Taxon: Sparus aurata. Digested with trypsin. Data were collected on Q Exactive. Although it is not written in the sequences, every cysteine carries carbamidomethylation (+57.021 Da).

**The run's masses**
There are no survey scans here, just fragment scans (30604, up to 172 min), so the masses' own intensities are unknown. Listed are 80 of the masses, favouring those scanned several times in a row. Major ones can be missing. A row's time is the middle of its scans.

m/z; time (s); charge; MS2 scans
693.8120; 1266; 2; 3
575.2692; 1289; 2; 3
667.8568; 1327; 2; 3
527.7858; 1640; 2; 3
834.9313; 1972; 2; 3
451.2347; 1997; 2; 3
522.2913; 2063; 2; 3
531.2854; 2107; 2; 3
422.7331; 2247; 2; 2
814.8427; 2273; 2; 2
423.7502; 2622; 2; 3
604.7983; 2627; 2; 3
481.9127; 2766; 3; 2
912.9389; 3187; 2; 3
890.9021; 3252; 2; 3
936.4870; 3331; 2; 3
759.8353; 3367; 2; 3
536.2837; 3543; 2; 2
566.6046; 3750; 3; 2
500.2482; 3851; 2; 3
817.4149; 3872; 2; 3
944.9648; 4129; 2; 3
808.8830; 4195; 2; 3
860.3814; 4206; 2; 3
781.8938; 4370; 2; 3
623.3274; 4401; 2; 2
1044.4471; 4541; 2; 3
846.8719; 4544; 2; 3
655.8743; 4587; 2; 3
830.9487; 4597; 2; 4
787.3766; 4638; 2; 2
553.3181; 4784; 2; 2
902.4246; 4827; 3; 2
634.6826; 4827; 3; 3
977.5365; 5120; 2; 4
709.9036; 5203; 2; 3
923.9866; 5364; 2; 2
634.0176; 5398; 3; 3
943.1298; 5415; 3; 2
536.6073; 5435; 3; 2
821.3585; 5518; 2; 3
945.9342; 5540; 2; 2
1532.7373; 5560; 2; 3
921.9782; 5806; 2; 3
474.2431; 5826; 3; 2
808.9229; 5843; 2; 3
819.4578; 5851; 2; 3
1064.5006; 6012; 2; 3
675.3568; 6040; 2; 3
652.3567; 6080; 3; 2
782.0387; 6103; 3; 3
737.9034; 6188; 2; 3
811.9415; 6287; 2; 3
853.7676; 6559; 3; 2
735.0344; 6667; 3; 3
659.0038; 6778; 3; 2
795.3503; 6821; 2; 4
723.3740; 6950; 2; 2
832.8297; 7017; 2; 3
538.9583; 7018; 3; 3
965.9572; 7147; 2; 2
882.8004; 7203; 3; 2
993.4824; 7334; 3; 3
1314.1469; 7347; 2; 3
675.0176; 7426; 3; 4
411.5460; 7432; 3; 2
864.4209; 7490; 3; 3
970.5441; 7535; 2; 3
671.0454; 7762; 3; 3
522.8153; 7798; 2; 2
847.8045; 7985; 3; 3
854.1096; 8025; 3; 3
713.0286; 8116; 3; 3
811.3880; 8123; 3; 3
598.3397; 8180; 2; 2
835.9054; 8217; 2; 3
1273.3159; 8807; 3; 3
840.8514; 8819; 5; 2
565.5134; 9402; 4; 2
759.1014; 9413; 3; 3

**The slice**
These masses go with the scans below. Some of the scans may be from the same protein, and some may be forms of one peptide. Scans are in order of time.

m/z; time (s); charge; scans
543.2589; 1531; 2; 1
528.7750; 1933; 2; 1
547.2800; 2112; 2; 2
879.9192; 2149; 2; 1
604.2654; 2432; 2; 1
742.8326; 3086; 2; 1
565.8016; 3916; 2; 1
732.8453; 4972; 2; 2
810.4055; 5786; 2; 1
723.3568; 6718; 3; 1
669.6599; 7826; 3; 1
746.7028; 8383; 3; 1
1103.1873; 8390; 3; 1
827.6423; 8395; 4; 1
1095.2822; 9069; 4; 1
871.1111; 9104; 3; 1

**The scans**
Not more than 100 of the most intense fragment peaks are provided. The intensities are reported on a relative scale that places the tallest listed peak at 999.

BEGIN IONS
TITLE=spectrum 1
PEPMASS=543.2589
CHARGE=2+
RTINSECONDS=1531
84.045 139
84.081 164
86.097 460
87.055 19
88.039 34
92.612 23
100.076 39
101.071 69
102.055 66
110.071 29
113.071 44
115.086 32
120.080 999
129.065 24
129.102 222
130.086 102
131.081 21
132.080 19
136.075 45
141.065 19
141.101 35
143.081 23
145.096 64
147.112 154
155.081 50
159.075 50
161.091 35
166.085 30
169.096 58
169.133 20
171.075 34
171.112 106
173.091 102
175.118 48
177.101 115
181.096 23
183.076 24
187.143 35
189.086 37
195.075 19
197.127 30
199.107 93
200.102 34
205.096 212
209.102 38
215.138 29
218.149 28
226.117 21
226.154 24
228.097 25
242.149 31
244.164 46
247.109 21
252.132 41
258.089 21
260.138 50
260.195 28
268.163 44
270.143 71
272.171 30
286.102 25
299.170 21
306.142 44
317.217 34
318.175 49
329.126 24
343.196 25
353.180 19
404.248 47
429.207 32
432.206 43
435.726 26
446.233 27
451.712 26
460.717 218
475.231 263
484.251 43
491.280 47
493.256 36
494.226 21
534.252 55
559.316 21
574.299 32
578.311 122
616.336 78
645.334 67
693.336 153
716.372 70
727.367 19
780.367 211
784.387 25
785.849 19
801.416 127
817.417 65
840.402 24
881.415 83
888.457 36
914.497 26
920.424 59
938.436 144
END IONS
Fragment ions:
84.081  imm K-NH3
86.097  imm L/I
88.039  imm D
120.080  imm F
129.102  y1-H2O
130.086  y1-NH3
131.081  int GT-CO
141.065  int GT-H2O
147.112  y1
159.075  int GT
161.091  int TS-CO
171.075  int TS-H2O
171.112  int GI
177.101  a2
189.086  int TS
205.096  b2
260.195  y2
306.142  b3
317.217  y3
404.248  y4
432.206  y9-H2O++
460.717  y10-H2O++
491.280  y5
534.252  prec-H2O++
578.311  y6
693.336  y7
780.367  y8
881.415  y9
920.424  y10-H2O
938.436  y10
Hits:
  FGTSDSSSGIK (near certain, 99%)
From: Nuclear pore complex protein Nup153 (ptdss1b, A0A671U210)
Looks chimeric with: TPATAAVPCAK [z=2] - b2 199.107, y2 218.149, b3 270.143, y4 475.231, y5 574.299, y6 645.334, y7 716.372, y8 817.417, y9 888.457

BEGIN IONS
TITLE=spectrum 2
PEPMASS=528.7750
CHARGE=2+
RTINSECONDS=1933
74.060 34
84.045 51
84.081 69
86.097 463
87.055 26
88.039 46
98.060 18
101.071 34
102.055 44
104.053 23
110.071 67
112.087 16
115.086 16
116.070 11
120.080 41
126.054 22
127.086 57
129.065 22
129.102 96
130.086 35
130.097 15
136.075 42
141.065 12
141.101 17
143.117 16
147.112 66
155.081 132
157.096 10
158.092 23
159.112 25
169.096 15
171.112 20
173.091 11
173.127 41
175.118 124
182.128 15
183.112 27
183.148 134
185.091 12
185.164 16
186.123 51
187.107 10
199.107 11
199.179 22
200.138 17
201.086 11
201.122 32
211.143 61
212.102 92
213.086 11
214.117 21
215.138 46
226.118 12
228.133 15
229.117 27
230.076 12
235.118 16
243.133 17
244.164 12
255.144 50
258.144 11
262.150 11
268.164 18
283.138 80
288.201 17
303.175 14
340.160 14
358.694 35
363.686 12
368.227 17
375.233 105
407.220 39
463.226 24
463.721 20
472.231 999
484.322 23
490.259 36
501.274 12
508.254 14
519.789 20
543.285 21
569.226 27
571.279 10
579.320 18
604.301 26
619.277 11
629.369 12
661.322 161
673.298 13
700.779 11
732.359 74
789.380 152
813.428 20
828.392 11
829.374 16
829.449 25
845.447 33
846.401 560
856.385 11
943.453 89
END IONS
Fragment ions:
86.097  imm L/I
87.055  imm N
88.039  imm D
101.071  int GA-CO
112.087  imm R-NH3
127.086  int PG-CO
129.065  int GA
155.081  int PG
158.092  y1-NH3
173.127  int SL-CO
175.118  y1
183.112  int SL-H2O
183.148  a2
201.122  int SL
211.143  b2
212.102  int PGG
230.076  int ND
268.164  b3
283.138  int PGGA
288.201  y2
340.160  int PGGAG
375.233  y3
463.226  y10-H2O++
463.721  y10-NH3++
472.231  y10++
490.259  y4
604.301  y5
661.322  y6
732.359  y7
789.380  y8
828.392  y9-H2O
829.374  y9-NH3
846.401  y9
943.453  y10
Hits:
  LPGGAGNDSLR (near certain, 99%)
From: Ubiquitin-like domain-containing protein (A0A671UXE1)

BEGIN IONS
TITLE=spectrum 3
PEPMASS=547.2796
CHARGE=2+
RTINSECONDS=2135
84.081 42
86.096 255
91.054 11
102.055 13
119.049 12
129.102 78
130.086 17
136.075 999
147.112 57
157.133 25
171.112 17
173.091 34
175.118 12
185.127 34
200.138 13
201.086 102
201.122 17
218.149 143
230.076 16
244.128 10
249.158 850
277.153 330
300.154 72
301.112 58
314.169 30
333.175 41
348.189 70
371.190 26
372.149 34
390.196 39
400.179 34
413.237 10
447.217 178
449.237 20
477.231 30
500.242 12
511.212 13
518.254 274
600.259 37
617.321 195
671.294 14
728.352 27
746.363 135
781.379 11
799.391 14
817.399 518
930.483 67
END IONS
Fragment ions:
84.081  imm K-NH3
86.096  imm L/I
102.055  imm E
129.102  y1-H2O
130.086  y1-NH3
136.075  imm Y
147.112  y1
157.133  int LA-CO
171.112  int VA
173.091  int AE-CO
185.127  int LA
200.138  y2-H2O
201.086  int AE
201.122  y2-NH3
218.149  y2
230.076  int GGD
249.158  a2
277.153  b2
300.154  int AEV
301.112  int AGGD
314.169  int LAE
333.175  y3
348.189  b3
371.190  int AEVA
390.196  y4
413.237  int LAEV
447.217  y5
449.237  a4
477.231  b4
500.242  y6-H2O
518.254  y6
617.321  y7
728.352  y8-H2O
746.363  y8
799.391  y9-H2O
817.399  y9
930.483  y10
Hits:
  YLAEVAGGDAK (near certain, 99%)
From: 14-3-3 domain-containing protein (ywhaq, A0A671YNB7)

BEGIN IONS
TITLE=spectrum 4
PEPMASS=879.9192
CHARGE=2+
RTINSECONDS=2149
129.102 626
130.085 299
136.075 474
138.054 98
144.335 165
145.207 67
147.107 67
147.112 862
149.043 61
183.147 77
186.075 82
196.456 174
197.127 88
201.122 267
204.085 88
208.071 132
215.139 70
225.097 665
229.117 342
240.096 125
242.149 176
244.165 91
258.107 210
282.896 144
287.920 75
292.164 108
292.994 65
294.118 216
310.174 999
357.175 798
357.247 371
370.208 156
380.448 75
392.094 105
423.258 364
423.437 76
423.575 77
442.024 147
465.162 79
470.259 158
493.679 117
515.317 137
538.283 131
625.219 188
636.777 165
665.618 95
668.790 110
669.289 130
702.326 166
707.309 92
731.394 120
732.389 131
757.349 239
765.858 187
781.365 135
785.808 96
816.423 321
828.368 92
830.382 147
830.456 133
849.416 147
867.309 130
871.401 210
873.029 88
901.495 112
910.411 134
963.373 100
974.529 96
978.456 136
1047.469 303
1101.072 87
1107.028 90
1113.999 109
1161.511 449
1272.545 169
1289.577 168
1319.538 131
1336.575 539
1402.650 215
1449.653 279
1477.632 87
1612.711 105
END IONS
Fragment ions:
129.102  y1-H2O
130.085  y1-NH3
136.075  imm Y
147.112  y1
201.122  a2
229.117  b2
240.096  int EQ-H2O
242.149  int QL
258.107  int EQ
292.164  y2-H2O
310.174  y2
357.175  b3
370.208  int QLQ
423.258  y3
470.259  b4
538.283  y4
636.777  y10-NH3++
668.790  b11++
669.289  b11++ isotope
757.349  y12-NH3++
765.858  y12++
781.365  y6
830.382  y13++
849.416  b7
871.401  prec-NH3++
910.411  y7
978.456  b8
1047.469  y8
1161.511  y9
1272.545  y10-NH3
1289.577  y10
1319.538  b11-NH3
1336.575  b11
1402.650  y11
1449.653  b12
1612.711  b13
Hits:
  VEQLQNHENEDIYK (near certain, 99%)
From: a variant or close relative of Importin subunit alpha (KPNA3, A0A671VGR3)

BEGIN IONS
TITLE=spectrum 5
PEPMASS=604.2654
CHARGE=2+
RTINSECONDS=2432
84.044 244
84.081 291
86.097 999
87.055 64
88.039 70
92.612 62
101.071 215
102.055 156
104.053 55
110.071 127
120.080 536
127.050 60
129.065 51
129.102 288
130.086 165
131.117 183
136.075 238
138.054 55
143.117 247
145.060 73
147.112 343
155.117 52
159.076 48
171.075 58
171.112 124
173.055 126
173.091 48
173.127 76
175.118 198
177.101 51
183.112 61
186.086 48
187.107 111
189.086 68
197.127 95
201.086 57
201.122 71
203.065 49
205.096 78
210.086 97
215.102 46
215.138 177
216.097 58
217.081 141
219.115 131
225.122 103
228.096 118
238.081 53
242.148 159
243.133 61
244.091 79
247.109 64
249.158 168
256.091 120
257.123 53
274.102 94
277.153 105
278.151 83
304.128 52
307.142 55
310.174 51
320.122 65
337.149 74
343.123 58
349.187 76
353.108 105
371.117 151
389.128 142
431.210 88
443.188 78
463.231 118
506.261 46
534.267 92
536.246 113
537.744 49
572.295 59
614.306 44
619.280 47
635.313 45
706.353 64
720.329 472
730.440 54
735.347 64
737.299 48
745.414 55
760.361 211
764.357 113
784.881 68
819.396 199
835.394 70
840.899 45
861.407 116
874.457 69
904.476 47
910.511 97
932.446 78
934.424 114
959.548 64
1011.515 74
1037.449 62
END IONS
Fragment ions:
84.081  imm K-NH3
87.055  imm N
88.039  a1
104.053  imm M
129.102  y1-H2O
130.086  y1-NH3
145.060  a2
147.112  y1
173.055  b2
256.091  b3-H2O
257.123  int AAN
274.102  b3
278.151  y2
349.187  y3
371.117  b4-H2O
389.128  b4
463.231  y4
534.267  y5
537.744  y11-H2O++
720.329  y7
819.396  y8
934.424  y9
Hits:
  N(deam)GTDVDAANAMK (near certain, 98%)
From: Caspase-3 (CASP3, A0A671YFG9)

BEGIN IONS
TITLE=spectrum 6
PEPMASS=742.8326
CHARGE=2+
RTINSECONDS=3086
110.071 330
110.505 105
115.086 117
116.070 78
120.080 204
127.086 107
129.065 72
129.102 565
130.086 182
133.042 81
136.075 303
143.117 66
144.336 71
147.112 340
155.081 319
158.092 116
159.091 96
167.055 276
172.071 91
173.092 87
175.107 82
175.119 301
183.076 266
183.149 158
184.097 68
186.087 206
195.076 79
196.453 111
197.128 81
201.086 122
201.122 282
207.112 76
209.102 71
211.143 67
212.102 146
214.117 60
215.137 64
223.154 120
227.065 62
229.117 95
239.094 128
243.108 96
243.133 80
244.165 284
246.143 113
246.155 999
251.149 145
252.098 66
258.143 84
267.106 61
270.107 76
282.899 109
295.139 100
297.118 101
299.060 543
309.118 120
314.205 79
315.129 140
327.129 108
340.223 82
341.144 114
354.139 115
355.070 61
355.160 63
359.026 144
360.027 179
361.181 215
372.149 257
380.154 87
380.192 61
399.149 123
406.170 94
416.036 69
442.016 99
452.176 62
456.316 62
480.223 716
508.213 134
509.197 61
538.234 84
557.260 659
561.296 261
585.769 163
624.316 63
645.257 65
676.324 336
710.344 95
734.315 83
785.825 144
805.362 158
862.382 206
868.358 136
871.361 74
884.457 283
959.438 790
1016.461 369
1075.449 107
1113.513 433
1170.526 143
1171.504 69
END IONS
Fragment ions:
127.086  int GP-CO
155.081  int GP
158.092  y1-NH3
172.071  int NG
173.092  a2
175.119  y1
183.076  b2-H2O
186.087  int AN
201.086  b2
201.122  int SI
212.102  int GPG
229.117  int ID
243.108  int ANG
246.155  y2
297.118  b3-H2O
315.129  b3
341.144  int GPGE
354.139  b4-H2O
361.181  y3
372.149  b4
399.149  int PGED
452.176  b5-NH3
480.223  y9++
508.213  b6-H2O
509.197  b6-NH3
557.260  y11++
561.296  y5
585.769  y12++
676.324  y6
734.315  prec-NH3++
805.362  y7
862.382  y8
959.438  y9
1016.461  y10
1113.513  y11
1170.526  y12
Hits:
  (ac)-SANGPGPGEDSIDAR (near certain, 99%)
From: Caspase-3 (CASP3, A0A671YFG9)

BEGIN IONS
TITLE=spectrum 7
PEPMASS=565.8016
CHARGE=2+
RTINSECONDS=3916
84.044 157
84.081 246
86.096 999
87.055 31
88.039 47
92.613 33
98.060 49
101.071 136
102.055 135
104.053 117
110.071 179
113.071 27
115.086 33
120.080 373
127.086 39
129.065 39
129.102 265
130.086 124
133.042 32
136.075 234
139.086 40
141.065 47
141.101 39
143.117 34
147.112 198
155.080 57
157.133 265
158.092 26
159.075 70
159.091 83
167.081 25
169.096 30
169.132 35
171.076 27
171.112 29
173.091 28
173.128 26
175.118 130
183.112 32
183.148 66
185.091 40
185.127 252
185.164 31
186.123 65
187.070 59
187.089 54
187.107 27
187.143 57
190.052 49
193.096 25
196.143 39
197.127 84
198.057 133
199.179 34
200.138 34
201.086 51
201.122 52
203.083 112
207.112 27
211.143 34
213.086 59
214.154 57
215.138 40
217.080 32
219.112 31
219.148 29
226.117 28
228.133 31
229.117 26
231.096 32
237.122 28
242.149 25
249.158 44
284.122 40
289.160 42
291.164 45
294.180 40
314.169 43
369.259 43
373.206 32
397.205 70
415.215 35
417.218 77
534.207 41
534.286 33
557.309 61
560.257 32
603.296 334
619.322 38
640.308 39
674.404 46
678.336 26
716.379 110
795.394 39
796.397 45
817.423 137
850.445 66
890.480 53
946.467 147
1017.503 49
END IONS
Fragment ions:
84.044  imm E-H2O
86.096  imm L/I
87.055  imm N
101.071  imm Q
102.055  imm E
157.133  a2
158.092  y1-NH3
159.091  imm W
175.118  y1
185.127  b2
289.160  y2
314.169  b3
397.205  b4-H2O
415.215  b4
417.218  y3
603.296  y4
716.379  y5
817.423  y6
946.467  y7
1017.503  y8
Hits:
  LAETIWQNR (near certain, 99%)
From: Signal transducer and activator of transcription (stat5a, A0A671XXQ2)

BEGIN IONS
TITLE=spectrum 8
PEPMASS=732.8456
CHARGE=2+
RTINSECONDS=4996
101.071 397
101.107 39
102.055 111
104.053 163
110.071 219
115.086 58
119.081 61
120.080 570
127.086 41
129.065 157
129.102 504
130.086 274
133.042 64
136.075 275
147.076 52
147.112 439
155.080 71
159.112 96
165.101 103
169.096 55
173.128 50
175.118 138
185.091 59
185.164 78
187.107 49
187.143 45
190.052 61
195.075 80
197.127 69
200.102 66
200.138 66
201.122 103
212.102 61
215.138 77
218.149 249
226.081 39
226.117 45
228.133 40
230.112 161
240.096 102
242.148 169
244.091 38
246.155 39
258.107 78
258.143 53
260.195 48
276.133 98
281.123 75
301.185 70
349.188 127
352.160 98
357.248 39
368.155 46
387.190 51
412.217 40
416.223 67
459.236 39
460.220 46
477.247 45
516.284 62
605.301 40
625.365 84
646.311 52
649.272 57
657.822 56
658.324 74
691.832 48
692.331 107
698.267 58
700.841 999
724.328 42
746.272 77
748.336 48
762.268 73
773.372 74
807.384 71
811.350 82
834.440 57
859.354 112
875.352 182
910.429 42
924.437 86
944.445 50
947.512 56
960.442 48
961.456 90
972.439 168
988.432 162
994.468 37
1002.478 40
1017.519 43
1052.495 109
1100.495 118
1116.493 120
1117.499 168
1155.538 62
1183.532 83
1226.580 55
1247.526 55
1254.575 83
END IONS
Fragment ions:
101.071  imm Q
101.107  imm K
102.055  imm E
104.053  imm M
129.102  y1-H2O
130.086  y1-NH3
147.112  y1
190.052  b1
200.138  y2-H2O
201.122  y2-NH3
218.149  y2
349.188  y3
459.236  y4-H2O
460.220  y4-NH3
477.247  y4
516.284  y9++
698.267  b6-CH4SO
700.841  prec-CH4SO++
724.328  prec-NH3++
762.268  b6
811.350  b7-CH4SO
875.352  b7
924.437  b8-CH4SO
960.442  a8
988.432  b8
1052.495  b9-CH4SO
1116.493  b9
1183.532  b10-CH4SO
1247.526  b10
1254.575  b11-CH4SO
Hits:
  (ac)-M(ox)EDRGDLIQMAK (near certain, 99%)
From: 14-3-3 domain-containing protein (ywhaq, A0A671YNB7)

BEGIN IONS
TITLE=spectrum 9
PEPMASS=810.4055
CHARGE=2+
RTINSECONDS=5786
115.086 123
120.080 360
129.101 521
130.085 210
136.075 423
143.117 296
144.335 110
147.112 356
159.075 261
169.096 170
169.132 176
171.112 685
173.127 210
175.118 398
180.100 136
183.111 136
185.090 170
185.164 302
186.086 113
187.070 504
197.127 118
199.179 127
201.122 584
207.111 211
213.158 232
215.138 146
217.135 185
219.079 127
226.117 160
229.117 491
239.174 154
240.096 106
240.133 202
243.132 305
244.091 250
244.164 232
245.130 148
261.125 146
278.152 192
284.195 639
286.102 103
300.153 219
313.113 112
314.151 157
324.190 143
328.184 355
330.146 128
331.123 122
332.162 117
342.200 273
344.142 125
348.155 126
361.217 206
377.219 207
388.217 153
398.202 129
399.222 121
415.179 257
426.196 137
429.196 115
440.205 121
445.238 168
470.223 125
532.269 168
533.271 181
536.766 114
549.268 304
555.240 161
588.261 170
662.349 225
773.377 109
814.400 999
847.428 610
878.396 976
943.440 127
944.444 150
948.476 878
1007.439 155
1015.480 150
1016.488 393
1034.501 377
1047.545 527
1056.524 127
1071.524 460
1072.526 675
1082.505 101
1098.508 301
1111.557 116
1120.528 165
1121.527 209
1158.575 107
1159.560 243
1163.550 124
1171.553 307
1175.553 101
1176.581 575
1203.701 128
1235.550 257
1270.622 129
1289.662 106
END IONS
Fragment ions: no assignments
Hits: unassigned

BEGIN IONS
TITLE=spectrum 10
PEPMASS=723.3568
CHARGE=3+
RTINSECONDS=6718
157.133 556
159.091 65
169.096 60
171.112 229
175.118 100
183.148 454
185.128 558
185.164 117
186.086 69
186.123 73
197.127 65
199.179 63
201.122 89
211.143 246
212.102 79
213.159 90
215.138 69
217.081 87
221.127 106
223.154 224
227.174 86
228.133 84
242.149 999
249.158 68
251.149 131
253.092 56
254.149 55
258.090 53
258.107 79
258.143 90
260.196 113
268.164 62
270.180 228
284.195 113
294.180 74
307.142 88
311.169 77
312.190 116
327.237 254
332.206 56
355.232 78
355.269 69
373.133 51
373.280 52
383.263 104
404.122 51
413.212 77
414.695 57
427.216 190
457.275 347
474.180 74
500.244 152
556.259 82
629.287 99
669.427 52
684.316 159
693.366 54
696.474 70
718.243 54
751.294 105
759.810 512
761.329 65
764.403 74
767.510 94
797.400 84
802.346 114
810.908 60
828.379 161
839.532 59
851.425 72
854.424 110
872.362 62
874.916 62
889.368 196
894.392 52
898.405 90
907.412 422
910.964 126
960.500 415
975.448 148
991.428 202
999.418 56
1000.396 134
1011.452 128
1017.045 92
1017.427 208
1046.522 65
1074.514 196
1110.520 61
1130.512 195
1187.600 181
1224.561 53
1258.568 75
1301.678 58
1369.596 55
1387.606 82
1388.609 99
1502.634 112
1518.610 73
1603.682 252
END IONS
Fragment ions:
157.133  a2
185.128  b2
242.149  b3
258.143  y2-H2O
268.164  int GLP
284.195  int LGL
294.180  int PIT-H2O
312.190  int PIT
327.237  a4
355.232  b4
373.133  int DEQ
413.212  y3
427.216  int PITD
474.180  int TDEQ
500.244  y4
556.259  int PITDE
629.287  y5
684.316  int PITDEQ
802.346  y13++
889.368  y7
898.405  y15-H2O++
907.412  y15++
999.418  y8-H2O
1000.396  y8-NH3
1017.427  y8
1130.512  y9
1258.568  y10
1369.596  y11-H2O
1387.606  y11
1388.609  y11 isotope
1502.634  y12
1603.682  y13
Hits:
  ALGLPITDEQIQEMESHEK (near certain, 99%)
From: Adenylosuccinate lyase (ADSL, A0A671WJR6)

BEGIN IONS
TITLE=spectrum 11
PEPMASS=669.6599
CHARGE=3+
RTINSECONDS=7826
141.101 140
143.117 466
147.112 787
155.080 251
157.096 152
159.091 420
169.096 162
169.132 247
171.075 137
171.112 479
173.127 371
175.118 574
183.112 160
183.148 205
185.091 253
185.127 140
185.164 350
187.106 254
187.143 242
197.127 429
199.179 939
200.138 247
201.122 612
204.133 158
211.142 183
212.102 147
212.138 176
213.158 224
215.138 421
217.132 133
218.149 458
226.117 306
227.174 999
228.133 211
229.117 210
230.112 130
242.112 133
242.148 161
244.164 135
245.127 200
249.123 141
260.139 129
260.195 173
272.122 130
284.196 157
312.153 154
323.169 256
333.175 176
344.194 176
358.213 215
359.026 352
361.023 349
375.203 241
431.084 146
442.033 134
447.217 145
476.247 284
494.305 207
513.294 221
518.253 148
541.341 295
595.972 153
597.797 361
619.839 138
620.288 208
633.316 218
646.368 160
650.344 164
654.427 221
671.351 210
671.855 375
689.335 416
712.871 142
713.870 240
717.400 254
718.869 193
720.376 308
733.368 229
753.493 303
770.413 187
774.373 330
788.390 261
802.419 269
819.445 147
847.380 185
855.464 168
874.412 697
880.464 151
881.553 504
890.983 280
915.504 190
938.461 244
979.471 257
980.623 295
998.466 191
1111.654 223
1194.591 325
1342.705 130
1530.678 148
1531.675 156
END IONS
Against scan 3, this peptide measures about 913.41 Da heavier. Recurring here: that scan's y1, y2, y3, y5 and y6.
Fragment ions:
147.112  y1
200.138  y2-H2O
201.122  y2-NH3
218.149  y2
260.139  b2
333.175  y3
447.217  y5
518.253  y6
788.390  y14++
874.412  y16++
938.461  y17++
Hits:
  MKGDYYRYLAEVAGGDAK (very likely, 90%)
From: 14-3-3 domain-containing protein (ywhaq, A0A671YNB7)

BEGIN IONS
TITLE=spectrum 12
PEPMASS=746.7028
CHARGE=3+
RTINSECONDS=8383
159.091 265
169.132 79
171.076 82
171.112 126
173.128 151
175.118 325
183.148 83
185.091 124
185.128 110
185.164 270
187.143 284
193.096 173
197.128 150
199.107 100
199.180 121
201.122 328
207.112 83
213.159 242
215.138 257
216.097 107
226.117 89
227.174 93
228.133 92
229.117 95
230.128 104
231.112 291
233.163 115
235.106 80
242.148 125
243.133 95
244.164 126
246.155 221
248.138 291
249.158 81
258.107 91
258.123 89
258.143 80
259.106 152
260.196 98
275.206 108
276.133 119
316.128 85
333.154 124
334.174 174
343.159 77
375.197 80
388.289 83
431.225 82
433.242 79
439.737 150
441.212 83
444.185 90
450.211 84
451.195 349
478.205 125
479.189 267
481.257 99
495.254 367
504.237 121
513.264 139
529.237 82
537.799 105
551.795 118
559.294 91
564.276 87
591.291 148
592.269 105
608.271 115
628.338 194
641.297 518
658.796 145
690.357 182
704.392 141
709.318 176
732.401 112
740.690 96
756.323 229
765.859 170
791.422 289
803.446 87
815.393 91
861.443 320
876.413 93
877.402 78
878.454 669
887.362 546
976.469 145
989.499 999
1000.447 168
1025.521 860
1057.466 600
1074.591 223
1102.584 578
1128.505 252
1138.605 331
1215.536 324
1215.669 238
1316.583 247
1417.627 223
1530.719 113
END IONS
Fragment ions:
175.118  y1
216.097  int SAG
242.148  int AGI
246.155  y2
248.138  a2
258.123  b2-H2O
259.106  b2-NH3
276.133  b2
316.128  b3-NH3
333.154  b3
334.174  int GYI
375.197  y3
433.242  int GYIV
444.185  y7++
478.205  b4-H2O
479.189  b4-NH3
504.237  y4
529.237  y9++
591.291  b5-H2O
592.269  b5-NH3
608.271  y11++
641.297  y5
658.796  y12++
690.357  b6-H2O
709.318  y13++
740.690  prec-H2O+++
756.323  y6
765.859  y14++
803.446  b7-H2O
815.393  y15++
887.362  y7
1000.447  y8
1057.466  y9
1128.505  y10
1215.536  y11
1316.583  y12
1417.627  y13
1530.719  y14
Hits:
  QFGYIVLTTSAGIMDHEEAR (near certain, 99%)
From: Small ribosomal subunit protein uS8 (RPS15A, A0A671U874)

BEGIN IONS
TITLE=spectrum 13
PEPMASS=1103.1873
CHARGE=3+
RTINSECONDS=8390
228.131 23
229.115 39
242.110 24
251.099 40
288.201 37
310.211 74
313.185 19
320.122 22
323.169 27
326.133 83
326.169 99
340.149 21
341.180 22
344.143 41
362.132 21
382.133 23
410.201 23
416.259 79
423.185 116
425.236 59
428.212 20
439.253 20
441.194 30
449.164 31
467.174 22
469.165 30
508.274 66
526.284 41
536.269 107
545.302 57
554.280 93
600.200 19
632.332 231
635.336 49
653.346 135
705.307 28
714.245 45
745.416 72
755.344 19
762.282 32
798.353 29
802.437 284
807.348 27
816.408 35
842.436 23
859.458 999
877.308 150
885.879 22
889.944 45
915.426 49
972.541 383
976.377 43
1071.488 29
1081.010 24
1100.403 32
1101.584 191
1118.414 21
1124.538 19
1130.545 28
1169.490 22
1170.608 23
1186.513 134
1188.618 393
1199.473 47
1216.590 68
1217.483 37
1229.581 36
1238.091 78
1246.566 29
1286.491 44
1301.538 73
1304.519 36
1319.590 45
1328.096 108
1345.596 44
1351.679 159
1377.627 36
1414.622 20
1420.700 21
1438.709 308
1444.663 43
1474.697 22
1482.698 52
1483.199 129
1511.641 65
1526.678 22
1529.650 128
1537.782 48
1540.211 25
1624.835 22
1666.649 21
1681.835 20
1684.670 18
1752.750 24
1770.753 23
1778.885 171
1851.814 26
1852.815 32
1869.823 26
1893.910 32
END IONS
Fragment ions:
228.131  int IGG
229.115  b2
251.099  int SY
288.201  y2
310.211  int PLV
326.133  b3-H2O
326.169  int DPL
341.180  int PGSV
344.143  b3
382.133  int HED
416.259  y3
423.185  b4-H2O
425.236  int VDPL
428.212  int PGSVS
441.194  b4
467.174  int SYSE
469.165  int SHED
526.284  a5
536.269  b5-H2O
545.302  y4
554.280  b5
632.332  y5
635.336  b6-H2O
653.346  b6
745.416  y6
802.437  y7
816.408  b7
842.436  y8-NH3
859.458  y8
885.879  b16++
889.944  y17++
972.541  y9
1101.584  y10
1170.608  y11-H2O
1188.618  y11
1246.566  y23++
1319.590  y24-NH3++
1328.096  y24++
1351.679  y12
1377.627  y25++
1414.622  b12
1420.700  y13-H2O
1438.709  y13
1482.698  y27++
1483.199  y27++ isotope
1511.641  b13-H2O
1529.650  b13
1537.782  y14
1540.211  y28++
1681.835  y16
1752.750  b16-H2O
1770.753  b16
1778.885  y17
1851.814  b17-H2O
1852.815  b17-H2O isotope
1869.823  b17
1893.910  y18
Hits:
  EVDPLVYNMSHEDPGSVSYSEIGGLSEQIR (near certain, 99%)
From: 26S proteasome regulatory subunit 10B (PSMC6, A0A671TVJ8)

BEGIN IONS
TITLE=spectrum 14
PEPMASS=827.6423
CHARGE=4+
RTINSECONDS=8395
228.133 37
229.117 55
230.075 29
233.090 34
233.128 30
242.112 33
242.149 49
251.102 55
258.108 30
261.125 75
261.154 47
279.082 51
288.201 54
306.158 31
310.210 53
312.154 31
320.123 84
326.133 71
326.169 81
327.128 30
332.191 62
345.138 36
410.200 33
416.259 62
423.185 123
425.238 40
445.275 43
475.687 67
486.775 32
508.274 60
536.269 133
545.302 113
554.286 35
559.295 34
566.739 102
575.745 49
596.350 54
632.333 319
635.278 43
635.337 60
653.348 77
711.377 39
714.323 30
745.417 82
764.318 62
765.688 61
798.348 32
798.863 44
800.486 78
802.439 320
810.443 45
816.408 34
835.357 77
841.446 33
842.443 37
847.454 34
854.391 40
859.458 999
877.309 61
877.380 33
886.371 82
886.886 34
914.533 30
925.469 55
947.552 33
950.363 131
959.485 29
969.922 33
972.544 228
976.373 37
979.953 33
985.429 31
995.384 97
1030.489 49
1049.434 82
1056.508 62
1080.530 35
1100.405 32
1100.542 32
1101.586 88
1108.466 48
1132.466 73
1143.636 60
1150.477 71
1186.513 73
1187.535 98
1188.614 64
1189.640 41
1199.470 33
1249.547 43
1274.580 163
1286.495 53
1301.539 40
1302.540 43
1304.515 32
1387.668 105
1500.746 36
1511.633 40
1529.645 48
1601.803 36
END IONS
The same neutral mass as scan 13, at another charge and at about the same time. The peaks in common include that scan's y4, y5, y6, y7, y8, y9, y10 and y11.
Fragment ions:
228.133  int IGG
229.117  b2
233.090  int SY-H2O
242.112  int PGS
242.149  int QI
251.102  int SY
258.108  int EQ
288.201  y2
310.210  int PLV
312.154  int VDP
326.133  b3-H2O
326.169  int DPL
327.128  int SEQ-H2O
345.138  int SEQ
416.259  y3
423.185  b4-H2O
425.238  int VDPL
486.775  y9++
536.269  b5-H2O
545.302  y4
632.333  y5
635.337  b6-H2O
653.348  b6
745.417  y6
802.439  y7
816.408  b7
841.446  y8-H2O
859.458  y8
969.922  b18-H2O++
972.544  y9
1101.586  y10
1188.614  y11
1511.633  b13-H2O
1529.645  b13
Hits:
  EVDPLVYNMSHEDPGSVSYSEIGGLSEQIR (near certain, 99%)
From: 26S proteasome regulatory subunit 10B (PSMC6, A0A671TVJ8)

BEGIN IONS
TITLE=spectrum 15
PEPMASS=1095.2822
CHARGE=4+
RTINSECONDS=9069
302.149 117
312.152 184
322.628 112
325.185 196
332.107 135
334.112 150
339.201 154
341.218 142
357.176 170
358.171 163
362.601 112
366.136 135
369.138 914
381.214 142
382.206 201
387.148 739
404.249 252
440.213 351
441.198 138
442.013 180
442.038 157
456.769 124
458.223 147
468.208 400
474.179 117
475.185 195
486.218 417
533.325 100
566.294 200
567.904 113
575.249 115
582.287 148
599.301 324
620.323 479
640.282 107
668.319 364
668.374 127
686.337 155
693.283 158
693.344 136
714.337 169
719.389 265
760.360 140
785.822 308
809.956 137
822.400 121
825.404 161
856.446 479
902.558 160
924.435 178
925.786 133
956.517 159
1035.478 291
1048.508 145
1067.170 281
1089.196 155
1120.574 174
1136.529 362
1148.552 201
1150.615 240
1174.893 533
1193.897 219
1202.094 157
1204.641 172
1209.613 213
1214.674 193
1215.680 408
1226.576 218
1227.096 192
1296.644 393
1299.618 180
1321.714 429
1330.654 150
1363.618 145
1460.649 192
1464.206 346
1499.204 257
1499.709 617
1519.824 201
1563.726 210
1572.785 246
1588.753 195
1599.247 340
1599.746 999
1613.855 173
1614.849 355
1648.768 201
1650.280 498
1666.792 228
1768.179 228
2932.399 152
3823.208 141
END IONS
Fragment ions: no assignments
Hits: unassigned

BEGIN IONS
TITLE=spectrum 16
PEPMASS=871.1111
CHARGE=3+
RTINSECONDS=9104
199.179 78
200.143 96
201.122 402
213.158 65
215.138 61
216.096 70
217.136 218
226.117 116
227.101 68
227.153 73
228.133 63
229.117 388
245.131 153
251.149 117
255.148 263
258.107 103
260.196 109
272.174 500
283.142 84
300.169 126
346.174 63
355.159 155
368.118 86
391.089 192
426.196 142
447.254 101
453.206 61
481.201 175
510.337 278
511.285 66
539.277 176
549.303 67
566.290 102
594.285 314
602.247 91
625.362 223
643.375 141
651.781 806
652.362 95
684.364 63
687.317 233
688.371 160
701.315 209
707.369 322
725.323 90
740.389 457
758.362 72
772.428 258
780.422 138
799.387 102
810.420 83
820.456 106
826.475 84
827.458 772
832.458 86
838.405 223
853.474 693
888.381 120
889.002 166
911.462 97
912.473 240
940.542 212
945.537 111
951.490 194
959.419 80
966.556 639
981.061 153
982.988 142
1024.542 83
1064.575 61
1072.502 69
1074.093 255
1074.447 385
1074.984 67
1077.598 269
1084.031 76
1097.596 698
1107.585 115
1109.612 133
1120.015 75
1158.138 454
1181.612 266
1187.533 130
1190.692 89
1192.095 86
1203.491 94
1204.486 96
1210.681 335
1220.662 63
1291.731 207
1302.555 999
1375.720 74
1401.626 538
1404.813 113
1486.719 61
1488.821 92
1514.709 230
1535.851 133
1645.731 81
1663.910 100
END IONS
Fragment ions:
201.122  a2
213.158  int VL
217.136  int LM-CO
229.117  b2
245.131  int LM
251.149  int HL
260.196  y2
368.118  int DDH
391.089  int CDD
481.201  int LDDH
510.337  y4
549.303  y9++
625.362  y5
651.781  b11++
684.364  b6
701.315  b12++
740.389  y6
799.387  b7
853.474  y7
912.473  b8
966.556  y8
1072.502  b9
1097.596  y9
1120.015  b19++
1187.533  b10
1192.095  y20++
1210.681  y10
1291.731  y11-H2O
1302.555  b11
1401.626  b12
1486.719  a13
1514.709  b13
Hits:
  VEGELRDICDDVLMLLDDHLIK (near certain, 99%)
From: 14-3-3 domain-containing protein (ywhaq, A0A671YNB7)

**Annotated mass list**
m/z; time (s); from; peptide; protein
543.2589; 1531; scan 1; FGTSDSSSGIK; ptdss1b
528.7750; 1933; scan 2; LPGGAGNDSLR; Ubiquitin-like domain-containing protein (A0A671UXE1)
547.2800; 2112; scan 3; YLAEVAGGDAK; ywhaq
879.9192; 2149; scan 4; VEQLQNHENEDIYK; a variant or close relative of KPNA3
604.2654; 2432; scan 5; N(deam)GTDVDAANAMK; CASP3
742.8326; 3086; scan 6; (ac)-SANGPGPGEDSIDAR; CASP3
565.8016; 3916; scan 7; LAETIWQNR; stat5a
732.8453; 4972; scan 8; (ac)-M(ox)EDRGDLIQMAK; ywhaq
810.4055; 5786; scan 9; no label; -
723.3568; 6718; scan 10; ALGLPITDEQIQEMESHEK; ADSL
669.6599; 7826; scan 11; MKGDYYRYLAEVAGGDAK; ywhaq
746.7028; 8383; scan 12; QFGYIVLTTSAGIMDHEEAR; RPS15A
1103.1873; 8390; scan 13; EVDPLVYNMSHEDPGSVSYSEIGGLSEQIR; PSMC6
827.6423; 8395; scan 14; EVDPLVYNMSHEDPGSVSYSEIGGLSEQIR; PSMC6
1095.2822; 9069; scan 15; no label; -
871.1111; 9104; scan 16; VEGELRDICDDVLMLLDDHLIK; ywhaq

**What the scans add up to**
- Scans 3, 8, 11 and 16: 4 peptides of 14-3-3 domain-containing protein (ywhaq, A0A671YNB7). These scans cover residues 1-12, 99-120 and 139-156 of its 267 residues.
- Scans 5 and 6: 2 peptides of Caspase-3 (CASP3, A0A671YFG9). These scans cover residues 2-16 and 74-85 of its 282 residues.